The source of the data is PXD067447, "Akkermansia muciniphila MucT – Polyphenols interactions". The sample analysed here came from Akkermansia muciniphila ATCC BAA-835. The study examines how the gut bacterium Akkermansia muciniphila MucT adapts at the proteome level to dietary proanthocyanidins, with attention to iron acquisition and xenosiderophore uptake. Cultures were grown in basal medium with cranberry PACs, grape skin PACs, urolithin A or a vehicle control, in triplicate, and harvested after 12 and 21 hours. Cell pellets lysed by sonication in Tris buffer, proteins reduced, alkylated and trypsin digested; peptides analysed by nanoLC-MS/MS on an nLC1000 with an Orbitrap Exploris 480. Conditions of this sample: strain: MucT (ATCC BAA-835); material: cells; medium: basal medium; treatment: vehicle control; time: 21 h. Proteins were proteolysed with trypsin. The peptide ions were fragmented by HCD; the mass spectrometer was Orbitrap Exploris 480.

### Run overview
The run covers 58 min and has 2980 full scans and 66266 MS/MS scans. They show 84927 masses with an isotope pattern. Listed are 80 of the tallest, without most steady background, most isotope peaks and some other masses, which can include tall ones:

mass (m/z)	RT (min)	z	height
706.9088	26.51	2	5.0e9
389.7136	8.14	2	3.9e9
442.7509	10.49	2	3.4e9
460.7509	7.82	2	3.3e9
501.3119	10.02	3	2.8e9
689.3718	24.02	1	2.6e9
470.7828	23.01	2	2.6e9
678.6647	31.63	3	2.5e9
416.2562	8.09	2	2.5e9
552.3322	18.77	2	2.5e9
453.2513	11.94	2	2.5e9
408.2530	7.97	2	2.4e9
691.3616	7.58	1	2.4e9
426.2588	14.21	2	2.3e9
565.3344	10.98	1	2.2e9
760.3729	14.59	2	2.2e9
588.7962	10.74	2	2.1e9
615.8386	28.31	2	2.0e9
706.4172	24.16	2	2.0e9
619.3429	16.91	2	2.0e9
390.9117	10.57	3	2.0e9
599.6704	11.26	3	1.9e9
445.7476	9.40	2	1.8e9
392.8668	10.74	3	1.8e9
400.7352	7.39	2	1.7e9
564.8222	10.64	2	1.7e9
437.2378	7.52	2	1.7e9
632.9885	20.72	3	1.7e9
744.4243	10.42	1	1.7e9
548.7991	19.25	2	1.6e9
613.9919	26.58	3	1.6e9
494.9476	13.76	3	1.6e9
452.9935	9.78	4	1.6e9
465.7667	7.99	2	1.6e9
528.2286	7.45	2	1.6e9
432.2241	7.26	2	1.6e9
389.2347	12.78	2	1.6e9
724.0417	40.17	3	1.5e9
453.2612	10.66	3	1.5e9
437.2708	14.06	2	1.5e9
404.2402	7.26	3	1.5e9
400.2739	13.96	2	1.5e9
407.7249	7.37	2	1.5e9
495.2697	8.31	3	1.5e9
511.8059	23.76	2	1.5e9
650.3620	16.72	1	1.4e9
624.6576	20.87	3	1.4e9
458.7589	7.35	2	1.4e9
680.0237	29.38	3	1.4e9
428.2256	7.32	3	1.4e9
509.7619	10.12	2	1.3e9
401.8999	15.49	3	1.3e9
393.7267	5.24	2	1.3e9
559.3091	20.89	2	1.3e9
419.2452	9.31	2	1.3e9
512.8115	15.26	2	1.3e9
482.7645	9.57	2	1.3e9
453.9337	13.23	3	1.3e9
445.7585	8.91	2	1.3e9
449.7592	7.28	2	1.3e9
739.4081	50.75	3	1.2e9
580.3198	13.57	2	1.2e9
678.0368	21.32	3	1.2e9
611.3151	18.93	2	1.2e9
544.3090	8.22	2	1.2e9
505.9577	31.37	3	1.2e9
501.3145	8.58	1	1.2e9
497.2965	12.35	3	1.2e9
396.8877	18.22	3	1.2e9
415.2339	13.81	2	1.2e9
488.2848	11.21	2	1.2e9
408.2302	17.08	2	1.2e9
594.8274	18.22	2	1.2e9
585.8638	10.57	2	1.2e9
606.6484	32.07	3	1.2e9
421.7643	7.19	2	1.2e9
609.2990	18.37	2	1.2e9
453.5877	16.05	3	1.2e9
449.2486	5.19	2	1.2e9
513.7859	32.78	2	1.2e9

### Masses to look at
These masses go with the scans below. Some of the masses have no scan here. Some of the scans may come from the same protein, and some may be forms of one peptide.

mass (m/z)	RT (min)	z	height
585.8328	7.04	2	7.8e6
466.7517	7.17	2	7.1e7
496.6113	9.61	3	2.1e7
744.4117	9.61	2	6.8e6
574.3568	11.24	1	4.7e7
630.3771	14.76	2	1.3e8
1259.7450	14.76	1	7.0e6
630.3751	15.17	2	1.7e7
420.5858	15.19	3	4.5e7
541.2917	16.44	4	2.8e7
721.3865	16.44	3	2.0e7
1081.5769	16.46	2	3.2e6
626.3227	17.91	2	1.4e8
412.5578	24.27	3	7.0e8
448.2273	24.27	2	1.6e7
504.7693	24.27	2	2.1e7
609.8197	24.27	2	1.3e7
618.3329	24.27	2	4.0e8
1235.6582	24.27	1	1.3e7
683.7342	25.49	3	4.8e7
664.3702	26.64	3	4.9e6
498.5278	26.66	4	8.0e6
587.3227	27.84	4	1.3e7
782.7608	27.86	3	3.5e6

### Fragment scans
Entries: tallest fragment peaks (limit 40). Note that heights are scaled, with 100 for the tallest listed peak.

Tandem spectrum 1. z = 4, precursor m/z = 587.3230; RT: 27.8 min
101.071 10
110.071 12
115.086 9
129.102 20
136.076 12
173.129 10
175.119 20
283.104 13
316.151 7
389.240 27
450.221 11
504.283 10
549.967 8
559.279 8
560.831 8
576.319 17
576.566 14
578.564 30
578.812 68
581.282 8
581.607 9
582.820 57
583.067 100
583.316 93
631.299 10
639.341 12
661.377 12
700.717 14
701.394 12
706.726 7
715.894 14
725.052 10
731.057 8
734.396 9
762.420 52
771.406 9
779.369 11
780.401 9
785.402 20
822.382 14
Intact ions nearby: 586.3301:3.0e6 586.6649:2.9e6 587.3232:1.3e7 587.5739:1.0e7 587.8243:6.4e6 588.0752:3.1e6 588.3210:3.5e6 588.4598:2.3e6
Proposed sequence: QTAIRERENQLTEVYRALR
Assignment confidence: 0.90
Protein: Uncharacterized protein (Amuc_1473, B2UL22)
Ions assigned: a1 101.07 | imm. Y 136.08 | y1 175.12 | y6^2 389.24 | y8^2 504.28 | y13^3 549.97 | y9^2 560.83 | p-H2O^4 582.82 | p-NH3^4 583.07 | p-NH3^4 isotope 583.32 | y5-NH3 661.38 | b13^2 785.40

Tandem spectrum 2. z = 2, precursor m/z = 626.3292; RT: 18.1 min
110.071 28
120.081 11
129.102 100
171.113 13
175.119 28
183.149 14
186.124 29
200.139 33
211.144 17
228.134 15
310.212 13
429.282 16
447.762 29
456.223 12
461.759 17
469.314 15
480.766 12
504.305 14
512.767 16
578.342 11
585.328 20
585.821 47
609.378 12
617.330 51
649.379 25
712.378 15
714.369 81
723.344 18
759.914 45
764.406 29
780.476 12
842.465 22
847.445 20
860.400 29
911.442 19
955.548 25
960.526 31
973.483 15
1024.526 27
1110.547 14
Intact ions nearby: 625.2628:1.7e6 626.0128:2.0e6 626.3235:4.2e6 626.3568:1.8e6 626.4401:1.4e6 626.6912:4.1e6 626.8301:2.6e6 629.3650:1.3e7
Proposed sequence: QVLM(ox)DAFQKR
Assignment confidence: 0.99
Protein: Uncharacterized protein (Amuc_1473, B2UL22)
Ions assigned: imm. F 120.08 | y1 175.12 | a2 200.14 | b2 228.13 | y7^2 456.22 | y8-CH4SO^2 480.77 | y8^2 512.77 | y4 578.34 | p-H2O^2 617.33 | y5 649.38 | y6 764.41 | y7-CH4SO 847.45 | y7 911.44 | y8-CH4SO 960.53 | y8 1024.53
Apparently also in the isolation window: ATGKPLVVHLHASQFDR (3+), giving y6 723.34 | y7 860.40 | y8 973.48 | y9 1110.55

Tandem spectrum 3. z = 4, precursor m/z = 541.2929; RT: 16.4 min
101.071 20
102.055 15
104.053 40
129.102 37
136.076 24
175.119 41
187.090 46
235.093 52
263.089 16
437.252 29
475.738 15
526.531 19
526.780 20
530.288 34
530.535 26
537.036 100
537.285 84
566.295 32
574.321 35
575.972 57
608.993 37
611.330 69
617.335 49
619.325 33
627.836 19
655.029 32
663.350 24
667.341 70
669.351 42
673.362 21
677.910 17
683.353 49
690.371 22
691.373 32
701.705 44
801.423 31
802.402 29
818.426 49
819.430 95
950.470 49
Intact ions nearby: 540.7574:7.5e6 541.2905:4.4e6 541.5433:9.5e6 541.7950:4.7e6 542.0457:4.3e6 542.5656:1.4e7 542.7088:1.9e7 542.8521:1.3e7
Proposed sequence: RQTAIRERENQLTEVYR
Assignment confidence: 0.90
Protein: Uncharacterized protein (Amuc_1473, B2UL22)
Ions assigned: imm. Q 101.07 | imm. E 102.06 | imm. Y 136.08 | y1 175.12 | y3 437.25 | p-NH3^4 537.04 | p-NH3^4 isotope 537.29 | y4 566.30 | b14^3 575.97 | b15^3 608.99 | b10-NH3^2 619.33 | b10^2 627.84 | b16^3 663.35 | y5 667.34 | y16^3 669.35 | b11-NH3^2 683.35

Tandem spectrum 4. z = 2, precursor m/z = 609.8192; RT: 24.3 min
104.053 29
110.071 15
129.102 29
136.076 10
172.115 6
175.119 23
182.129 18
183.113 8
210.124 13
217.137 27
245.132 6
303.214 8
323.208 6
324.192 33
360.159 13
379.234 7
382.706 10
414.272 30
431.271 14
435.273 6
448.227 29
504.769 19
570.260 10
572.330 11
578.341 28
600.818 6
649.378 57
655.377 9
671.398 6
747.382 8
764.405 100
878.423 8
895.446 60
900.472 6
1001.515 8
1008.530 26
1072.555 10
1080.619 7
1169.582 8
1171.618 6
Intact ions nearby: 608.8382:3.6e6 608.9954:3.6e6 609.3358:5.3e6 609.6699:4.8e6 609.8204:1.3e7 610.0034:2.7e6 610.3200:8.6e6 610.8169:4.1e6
Compared with scan 2, this peptide measures about 33.02 Da lighter. The peaks in common include that scan's y1, y4, y5 and y6.
Proposed sequence: (pyro)-QVLMDAFQKR
Assignment confidence: 0.99
Protein: Uncharacterized protein (Amuc_1473, B2UL22)
Ions assigned: imm. M 104.05 | y1 175.12 | a2 183.11 | internal LM-CO 217.14 | internal LM 245.13 | y2 303.21 | b3 324.19 | internal LMD 360.16 | y6^2 382.71 | y3 431.27 | y7^2 448.23 | y8^2 504.77 | b5 570.26 | y4 578.34 | p-H2O^2 600.82 | y5 649.38 | y6-NH3 747.38 | y6 764.41 | y7-NH3 878.42 | y7 895.45 | y8 1008.53
Apparently also in the isolation window: KTNTPIVATNDVHFLR (3+), giving y3 435.27 | y4 572.33 | b6 655.38 | y5 671.40 | y7 900.47 | y8 1001.52 | y9 1072.56 | y10 1171.62

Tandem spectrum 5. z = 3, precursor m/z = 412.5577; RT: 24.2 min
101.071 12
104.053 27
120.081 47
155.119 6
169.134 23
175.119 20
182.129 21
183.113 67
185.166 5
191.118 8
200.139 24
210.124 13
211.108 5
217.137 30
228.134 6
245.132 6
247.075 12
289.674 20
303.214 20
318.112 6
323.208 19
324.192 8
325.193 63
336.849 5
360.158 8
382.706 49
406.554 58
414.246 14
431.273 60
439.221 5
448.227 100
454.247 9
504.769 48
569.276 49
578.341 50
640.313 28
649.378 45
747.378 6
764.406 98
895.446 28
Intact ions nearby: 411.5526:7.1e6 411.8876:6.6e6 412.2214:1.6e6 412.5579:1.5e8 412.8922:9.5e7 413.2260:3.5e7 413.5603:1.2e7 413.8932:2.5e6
Against scan 2, the neutral mass is about 15.99 Da lighter. Recurring here: scan 2's b2, y1, y4, y5 and y6. Shifted by that mass, divided by the ion's charge: that scan's y7 to 895.45, y7^2 to 448.23, y8^2 to 504.77.
Proposed sequence: QVLMDAFQKR
Assignment confidence: 0.99
Protein: Uncharacterized protein (Amuc_1473, B2UL22)
Ions assigned: a1 101.07 | imm. M 104.05 | imm. F 120.08 | y1 175.12 | a2 200.14 | b2-H2O 210.12 | b2-NH3 211.11 | internal LM-CO 217.14 | b2 228.13 | internal LM 245.13 | internal MD 247.08 | y4^2 289.67 | y2 303.21 | internal MDA 318.11 | b3-H2O 323.21 | b3-NH3 324.19 | y5^2 325.19 | y8^3 336.85 | internal LMD 360.16 | y6^2 382.71 | p-H2O^3 406.55 | y3-NH3 414.25 | y3 431.27 | y7-H2O^2 439.22 | y7^2 448.23 | b4-H2O 454.25 | y8^2 504.77 | b5-H2O 569.28 | y4 578.34 | b6-H2O 640.31 | y5 649.38 | y6-NH3 747.38 | y6 764.41 | y7 895.45

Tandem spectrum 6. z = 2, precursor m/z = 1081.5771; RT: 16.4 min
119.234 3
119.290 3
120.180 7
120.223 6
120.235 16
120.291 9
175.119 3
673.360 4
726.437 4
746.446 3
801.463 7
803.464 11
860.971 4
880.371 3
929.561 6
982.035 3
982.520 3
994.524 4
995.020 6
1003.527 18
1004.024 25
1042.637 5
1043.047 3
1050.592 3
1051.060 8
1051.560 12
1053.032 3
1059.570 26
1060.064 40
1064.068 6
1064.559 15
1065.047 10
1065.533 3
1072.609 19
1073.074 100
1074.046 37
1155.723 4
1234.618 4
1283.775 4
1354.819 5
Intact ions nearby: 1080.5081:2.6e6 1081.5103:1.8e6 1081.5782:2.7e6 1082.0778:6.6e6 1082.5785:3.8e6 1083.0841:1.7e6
Proposed sequence: RQTAIRERENQLTEVYR
Assignment confidence: 0.60
Protein: Uncharacterized protein (Amuc_1473, B2UL22), if the peptide is right
Ions assigned: y1 175.12 | b6 726.44 | b16^2 994.52 | y16-NH3^2 995.02 | y16^2 1003.53 | y16^2 isotope 1004.02 | p-NH3^2 1073.07

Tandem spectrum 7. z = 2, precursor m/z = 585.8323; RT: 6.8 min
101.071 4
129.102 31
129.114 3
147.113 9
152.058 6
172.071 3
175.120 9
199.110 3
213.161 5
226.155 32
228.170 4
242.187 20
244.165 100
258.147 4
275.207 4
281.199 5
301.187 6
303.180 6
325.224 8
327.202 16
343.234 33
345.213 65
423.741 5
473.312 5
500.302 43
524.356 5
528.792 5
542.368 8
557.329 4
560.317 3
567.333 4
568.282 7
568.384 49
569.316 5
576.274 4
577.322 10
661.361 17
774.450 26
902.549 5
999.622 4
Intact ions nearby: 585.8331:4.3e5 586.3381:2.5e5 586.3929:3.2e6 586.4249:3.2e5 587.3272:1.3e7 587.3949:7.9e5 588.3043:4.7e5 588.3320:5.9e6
Proposed sequence: GNPKLTKEQR
Assignment confidence: 0.99
Protein: Uncharacterized protein (Amuc_1473, B2UL22)
Ions assigned: imm. Q 101.07 | imm. R 129.11 | b2 172.07 | y1 175.12 | y2 303.18 | internal KLT-H2O 325.22 | internal KLT 343.23 | y8^2 500.30 | y9^2 557.33 | y4 560.32 | internal PKLTK 568.38 | p-NH3^2 577.32 | y5 661.36 | y6 774.45 | y7 902.55

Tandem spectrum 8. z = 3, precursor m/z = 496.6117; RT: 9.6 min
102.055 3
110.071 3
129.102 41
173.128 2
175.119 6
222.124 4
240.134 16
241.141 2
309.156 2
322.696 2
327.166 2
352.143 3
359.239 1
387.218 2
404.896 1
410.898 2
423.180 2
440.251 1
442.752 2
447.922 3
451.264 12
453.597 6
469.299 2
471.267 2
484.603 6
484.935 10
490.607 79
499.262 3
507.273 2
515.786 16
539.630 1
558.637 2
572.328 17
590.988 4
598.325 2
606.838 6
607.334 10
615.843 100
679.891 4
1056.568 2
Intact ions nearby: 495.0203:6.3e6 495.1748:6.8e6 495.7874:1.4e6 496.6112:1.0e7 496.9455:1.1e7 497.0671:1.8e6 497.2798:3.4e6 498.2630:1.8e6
Proposed sequence: EKSLEKEREALR
Assignment confidence: 0.99
Protein: Uncharacterized protein (Amuc_1473, B2UL22)
Ions assigned: a1 102.06 | y1 175.12 | b2-H2O 240.13 | b2-H2O isotope 241.14 | y5^2 322.70 | b3-H2O 327.17 | y3 359.24 | y6^2 387.22 | y10^3 410.90 | b4-H2O 440.25 | y7-NH3^2 442.75 | y7^2 451.26 | y11^3 453.60 | p-H2O^3 490.61 | y8-NH3^2 507.27 | y8^2 515.79 | y9^2 572.33 | y10-H2O^2 606.84 | y10-NH3^2 607.33 | y10^2 615.84 | y11^2 679.89

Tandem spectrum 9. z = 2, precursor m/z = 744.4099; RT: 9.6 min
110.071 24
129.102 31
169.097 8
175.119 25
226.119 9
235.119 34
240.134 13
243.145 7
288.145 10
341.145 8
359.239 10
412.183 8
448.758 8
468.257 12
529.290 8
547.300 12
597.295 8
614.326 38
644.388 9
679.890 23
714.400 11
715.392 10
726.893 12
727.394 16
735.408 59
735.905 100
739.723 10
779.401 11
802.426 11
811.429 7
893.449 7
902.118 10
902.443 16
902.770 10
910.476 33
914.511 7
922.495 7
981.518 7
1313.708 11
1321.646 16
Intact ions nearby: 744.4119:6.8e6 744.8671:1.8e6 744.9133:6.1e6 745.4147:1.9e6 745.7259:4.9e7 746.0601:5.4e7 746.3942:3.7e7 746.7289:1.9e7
Same neutral mass as scan 8, in a different charge state and at about the same time. Recurring here: that scan's y1, y3 and y11^2.
Proposed sequence: EKSLEKEREALR
Assignment confidence: 0.90
Protein: Uncharacterized protein (Amuc_1473, B2UL22)
Ions assigned: y1 175.12 | b2-H2O 240.13 | y3 359.24 | y5 644.39 | y11^2 679.89 | b6 715.39 | p-H2O^2 735.41 | p-NH3^2 735.91 | b11 1313.71

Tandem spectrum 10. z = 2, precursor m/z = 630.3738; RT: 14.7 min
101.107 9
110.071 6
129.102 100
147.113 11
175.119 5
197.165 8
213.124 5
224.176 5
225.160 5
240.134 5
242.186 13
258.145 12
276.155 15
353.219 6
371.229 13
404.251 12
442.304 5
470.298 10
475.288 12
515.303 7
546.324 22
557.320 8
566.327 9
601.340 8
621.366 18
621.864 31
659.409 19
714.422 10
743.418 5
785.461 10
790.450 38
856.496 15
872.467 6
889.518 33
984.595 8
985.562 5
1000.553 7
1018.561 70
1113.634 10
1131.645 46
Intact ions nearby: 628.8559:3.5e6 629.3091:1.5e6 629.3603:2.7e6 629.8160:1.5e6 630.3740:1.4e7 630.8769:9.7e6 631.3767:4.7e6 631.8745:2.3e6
Proposed sequence: KLEVMIAAKEK
Assignment confidence: 0.99
Protein: Uncharacterized protein (Amuc_1473, B2UL22)
Ions assigned: a1 101.11 | y1-H2O 129.10 | y1 147.11 | b2-H2O 224.18 | b2-NH3 225.16 | b2 242.19 | y2-H2O 258.15 | y2 276.16 | b3-H2O 353.22 | b3 371.23 | y3 404.25 | a4 442.30 | b4 470.30 | y4 475.29 | y5 546.32 | b10^2 557.32 | y10^2 566.33 | b5 601.34 | p-H2O^2 621.37 | p-NH3^2 621.86 | y6 659.41 | b6 714.42 | b7 785.46 | y7 790.45 | b8 856.50 | y8 889.52 | b9 984.60 | y9-H2O 1000.55 | y9 1018.56 | b10 1113.63 | y10 1131.65

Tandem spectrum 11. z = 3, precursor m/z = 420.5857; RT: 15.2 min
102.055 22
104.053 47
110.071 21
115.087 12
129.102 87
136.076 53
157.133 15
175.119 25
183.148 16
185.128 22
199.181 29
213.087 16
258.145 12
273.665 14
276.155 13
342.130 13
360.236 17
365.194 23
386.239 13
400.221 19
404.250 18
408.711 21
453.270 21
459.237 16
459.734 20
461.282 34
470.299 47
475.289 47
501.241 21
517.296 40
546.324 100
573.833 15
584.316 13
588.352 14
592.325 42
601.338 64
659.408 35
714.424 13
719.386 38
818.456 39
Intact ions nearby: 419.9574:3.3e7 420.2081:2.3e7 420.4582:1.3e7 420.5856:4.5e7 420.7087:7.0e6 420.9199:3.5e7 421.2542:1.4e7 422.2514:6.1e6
The same neutral mass as scan 10, in a different charge state. Shared peaks include scan 10's b4, b5, b6, y2, y3, y4, y5 and y6.
Proposed sequence: KLEVMIAAKEK
Assignment confidence: 0.99
Protein: Uncharacterized protein (Amuc_1473, B2UL22)
Ions assigned: imm. E 102.06 | imm. M 104.05 | y1-H2O 129.10 | y2-H2O 258.15 | y5^2 273.67 | y2 276.16 | y3-H2O 386.24 | internal AAKE 400.22 | y3 404.25 | b4-NH3 453.27 | b4 470.30 | y4 475.29 | y5 546.32 | b5-NH3 584.32 | b5 601.34 | y6 659.41 | b6 714.42

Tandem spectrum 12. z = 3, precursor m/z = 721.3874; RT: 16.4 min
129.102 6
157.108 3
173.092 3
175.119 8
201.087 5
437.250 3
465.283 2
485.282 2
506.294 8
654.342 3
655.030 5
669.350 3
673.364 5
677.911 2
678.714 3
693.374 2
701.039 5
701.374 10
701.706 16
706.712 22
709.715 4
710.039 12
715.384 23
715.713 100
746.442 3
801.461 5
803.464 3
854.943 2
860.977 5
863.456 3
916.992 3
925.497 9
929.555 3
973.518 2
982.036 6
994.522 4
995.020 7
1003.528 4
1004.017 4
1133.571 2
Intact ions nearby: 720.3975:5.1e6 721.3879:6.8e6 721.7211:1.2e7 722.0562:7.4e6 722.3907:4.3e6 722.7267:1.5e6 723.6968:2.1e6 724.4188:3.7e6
The same neutral mass as scan 3, in a different charge state and at about the same time. Shared peaks include that scan's y1, y3 and y16^3.
Proposed sequence: RQTAIRERENQLTEVYR
Assignment confidence: 0.90
Protein: Uncharacterized protein (Amuc_1473, B2UL22)
Ions assigned: y1-H2O 157.11 | internal TA 173.09 | y1 175.12 | y3 437.25 | b8^2 506.29 | y10^2 654.34 | y16^3 669.35 | p-H2O^3 715.38 | p-NH3^3 715.71 | b14-NH3^2 854.94 | b14^2 863.46 | b16^2 994.52 | y16-NH3^2 995.02 | y16^2 1003.53 | y9-H2O 1133.57

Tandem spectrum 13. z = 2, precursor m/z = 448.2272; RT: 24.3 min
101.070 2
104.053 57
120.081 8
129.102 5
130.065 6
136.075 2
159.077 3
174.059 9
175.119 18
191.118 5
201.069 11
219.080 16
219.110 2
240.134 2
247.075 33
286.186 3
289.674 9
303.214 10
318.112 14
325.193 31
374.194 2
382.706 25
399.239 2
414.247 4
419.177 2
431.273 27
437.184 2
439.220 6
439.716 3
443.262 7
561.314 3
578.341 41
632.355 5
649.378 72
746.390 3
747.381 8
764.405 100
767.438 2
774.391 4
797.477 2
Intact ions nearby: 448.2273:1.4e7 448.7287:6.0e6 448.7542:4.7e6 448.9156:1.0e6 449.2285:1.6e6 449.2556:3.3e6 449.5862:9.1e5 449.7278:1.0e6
Relative to scan 5, this peptide measures about 340.21 Da lighter. The two peak together, so the shorter may have broken off the longer in the ion source. Recurring here: scan 5's y2, y3, y4, y4^2, y5, y5^2, y6 and y6^2.
Proposed sequence: MDAFQKR
Assignment confidence: 0.99
Protein: Uncharacterized protein (Amuc_1473, B2UL22)
Ions assigned: imm. Q 101.07 | imm. M 104.05 | imm. F 120.08 | y1 175.12 | a2 219.08 | b2 247.08 | y2-NH3 286.19 | y4^2 289.67 | y2 303.21 | b3 318.11 | y5^2 325.19 | y6-NH3^2 374.19 | y6^2 382.71 | y3-NH3 414.25 | y3 431.27 | p-H2O^2 439.22 | p-NH3^2 439.72 | y4-NH3 561.31 | y4 578.34 | y5-NH3 632.36 | y5 649.38 | y6-H2O 746.39 | y6-NH3 747.38 | y6 764.41

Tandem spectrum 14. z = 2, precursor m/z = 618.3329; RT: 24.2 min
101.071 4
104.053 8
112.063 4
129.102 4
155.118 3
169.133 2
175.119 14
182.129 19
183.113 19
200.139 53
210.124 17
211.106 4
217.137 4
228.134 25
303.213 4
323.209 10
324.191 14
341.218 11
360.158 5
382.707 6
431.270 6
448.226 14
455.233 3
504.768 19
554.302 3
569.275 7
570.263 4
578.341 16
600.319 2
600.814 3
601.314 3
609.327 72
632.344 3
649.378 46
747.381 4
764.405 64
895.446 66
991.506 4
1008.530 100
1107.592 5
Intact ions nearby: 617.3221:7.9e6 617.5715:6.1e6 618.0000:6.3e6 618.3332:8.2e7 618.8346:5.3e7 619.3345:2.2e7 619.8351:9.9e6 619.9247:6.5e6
Same neutral mass as scan 5, at another charge and at about the same time. The peaks in common include scan 5's y3, y4, y5, y6, y6^2, y7, y7^2 and y8^2.
Proposed sequence: QVLMDAFQKR
Assignment confidence: 0.99
Protein: Uncharacterized protein (Amuc_1473, B2UL22)
Ions assigned: a1 101.07 | imm. M 104.05 | y1 175.12 | a2 200.14 | b2-H2O 210.12 | b2-NH3 211.11 | b2 228.13 | y2 303.21 | b3-H2O 323.21 | b3-NH3 324.19 | b3 341.22 | internal LMD 360.16 | y6^2 382.71 | y3 431.27 | y7^2 448.23 | b4-NH3 455.23 | y8^2 504.77 | y9^2 554.30 | b5-H2O 569.28 | b5-NH3 570.26 | y4 578.34 | p-H2O^2 609.33 | y5 649.38 | y6-NH3 747.38 | y6 764.41 | y7 895.45 | y8-NH3 991.51 | y8 1008.53 | y9 1107.59

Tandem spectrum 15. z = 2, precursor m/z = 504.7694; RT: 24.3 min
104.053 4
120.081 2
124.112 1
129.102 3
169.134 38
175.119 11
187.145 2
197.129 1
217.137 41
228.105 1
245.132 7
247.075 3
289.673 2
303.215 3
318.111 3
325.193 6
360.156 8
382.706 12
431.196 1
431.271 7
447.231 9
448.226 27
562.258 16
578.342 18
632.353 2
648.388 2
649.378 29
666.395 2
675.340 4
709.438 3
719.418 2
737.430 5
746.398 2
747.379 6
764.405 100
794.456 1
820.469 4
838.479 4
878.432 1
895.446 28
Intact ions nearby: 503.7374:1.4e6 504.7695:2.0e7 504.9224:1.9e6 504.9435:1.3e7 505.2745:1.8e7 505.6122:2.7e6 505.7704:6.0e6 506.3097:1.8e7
Compared with scan 13, this peptide measures about 113.08 Da heavier. The two peak together, so the shorter may have broken off the longer in the ion source. The peaks in common include scan 13's y2, y3, y4, y4^2, y5, y5^2, y6 and y6^2. Moved by the same mass: scan 13's b2 to 360.16 (b3 here), b3 to 431.20 (b4 here).
Proposed sequence: LMDAFQKR
Assignment confidence: 0.99
Protein: Uncharacterized protein (Amuc_1473, B2UL22)
Ions assigned: imm. M 104.05 | imm. F 120.08 | y1 175.12 | a2 217.14 | b2 245.13 | internal MD 247.08 | y4^2 289.67 | y2 303.22 | internal MDA 318.11 | y5^2 325.19 | b3 360.16 | y6^2 382.71 | b4 431.20 | y3 431.27 | y7^2 448.23 | y4 578.34 | y5-NH3 632.35 | y5 649.38 | y6-H2O 746.40 | y6-NH3 747.38 | y6 764.41 | y7 895.45

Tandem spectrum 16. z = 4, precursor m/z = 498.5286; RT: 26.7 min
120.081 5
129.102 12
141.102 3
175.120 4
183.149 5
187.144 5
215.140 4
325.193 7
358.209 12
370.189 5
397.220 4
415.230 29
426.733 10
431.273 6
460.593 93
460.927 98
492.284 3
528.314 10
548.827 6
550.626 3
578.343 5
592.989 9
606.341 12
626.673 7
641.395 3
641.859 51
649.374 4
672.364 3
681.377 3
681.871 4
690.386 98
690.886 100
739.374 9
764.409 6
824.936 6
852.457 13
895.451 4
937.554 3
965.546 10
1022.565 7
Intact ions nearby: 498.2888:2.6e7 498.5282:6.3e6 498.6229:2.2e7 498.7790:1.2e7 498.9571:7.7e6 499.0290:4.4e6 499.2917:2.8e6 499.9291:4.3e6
Relative to scan 5, this peptide measures about 755.43 Da heavier. The peaks in common include scan 5's y1, y3, y4, y5, y5^2, y6 and y7.
Proposed sequence: LTKEQRQVLMDAFQKR
Assignment confidence: 0.99
Protein: Uncharacterized protein (Amuc_1473, B2UL22)
Ions assigned: imm. F 120.08 | y1 175.12 | a2 187.14 | b2 215.14 | y5^2 325.19 | y3 431.27 | b8^2 492.28 | b9^2 548.83 | y4 578.34 | y14^3 592.99 | b15^3 606.34 | y15^3 626.67 | y5 649.37 | y6 764.41 | y13^2 824.94 | y7 895.45 | b8-H2O 965.55
Apparently also in the isolation window: IPADRIGELIGPGGK (3+), giving y4 358.21 | y5 415.23 | y6 528.31 | y7 641.40 | b8 852.46

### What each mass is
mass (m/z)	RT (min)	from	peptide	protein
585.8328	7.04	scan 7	GNPKLTKEQR	Uncharacterized protein (B2UL22)
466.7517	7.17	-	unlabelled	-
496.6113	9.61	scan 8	EKSLEKEREALR	Uncharacterized protein (B2UL22)
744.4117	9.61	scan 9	EKSLEKEREALR	Uncharacterized protein (B2UL22)
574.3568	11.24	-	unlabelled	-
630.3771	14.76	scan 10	KLEVMIAAKEK	Uncharacterized protein (B2UL22)
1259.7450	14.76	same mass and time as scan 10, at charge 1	KLEVMIAAKEK	Uncharacterized protein (B2UL22)
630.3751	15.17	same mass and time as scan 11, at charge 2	KLEVMIAAKEK	Uncharacterized protein (B2UL22)
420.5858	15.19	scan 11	KLEVMIAAKEK	Uncharacterized protein (B2UL22)
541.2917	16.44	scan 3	RQTAIRERENQLTEVYR	Uncharacterized protein (B2UL22)
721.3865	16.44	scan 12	RQTAIRERENQLTEVYR	Uncharacterized protein (B2UL22)
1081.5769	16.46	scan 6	RQTAIRERENQLTEVYR (uncertain)	Uncharacterized protein (B2UL22), if the peptide is right
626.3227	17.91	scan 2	QVLM(ox)DAFQKR	Uncharacterized protein (B2UL22)
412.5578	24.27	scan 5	QVLMDAFQKR	Uncharacterized protein (B2UL22)
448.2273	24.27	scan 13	MDAFQKR	Uncharacterized protein (B2UL22)
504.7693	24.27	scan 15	LMDAFQKR	Uncharacterized protein (B2UL22)
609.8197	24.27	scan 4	(pyro)-QVLMDAFQKR	Uncharacterized protein (B2UL22)
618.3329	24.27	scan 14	QVLMDAFQKR	Uncharacterized protein (B2UL22)
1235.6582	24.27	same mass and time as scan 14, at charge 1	QVLMDAFQKR	Uncharacterized protein (B2UL22)
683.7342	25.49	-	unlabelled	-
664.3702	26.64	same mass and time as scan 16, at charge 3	LTKEQRQVLMDAFQKR	Uncharacterized protein (B2UL22)
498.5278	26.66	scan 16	LTKEQRQVLMDAFQKR	Uncharacterized protein (B2UL22)
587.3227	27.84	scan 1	QTAIRERENQLTEVYRALR	Uncharacterized protein (B2UL22)
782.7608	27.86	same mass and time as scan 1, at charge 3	QTAIRERENQLTEVYRALR	Uncharacterized protein (B2UL22)

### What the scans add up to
- Scans 1, 2, 3, 4, 5, 7, 8, 9, 10, 11, 12, 13, 14, 15 and 16: 9 peptides of Uncharacterized protein (Amuc_1473, B2UL22). These scans cover residues 211-231 and 239-277 of its 408 residues. Scan 6 may belong here too.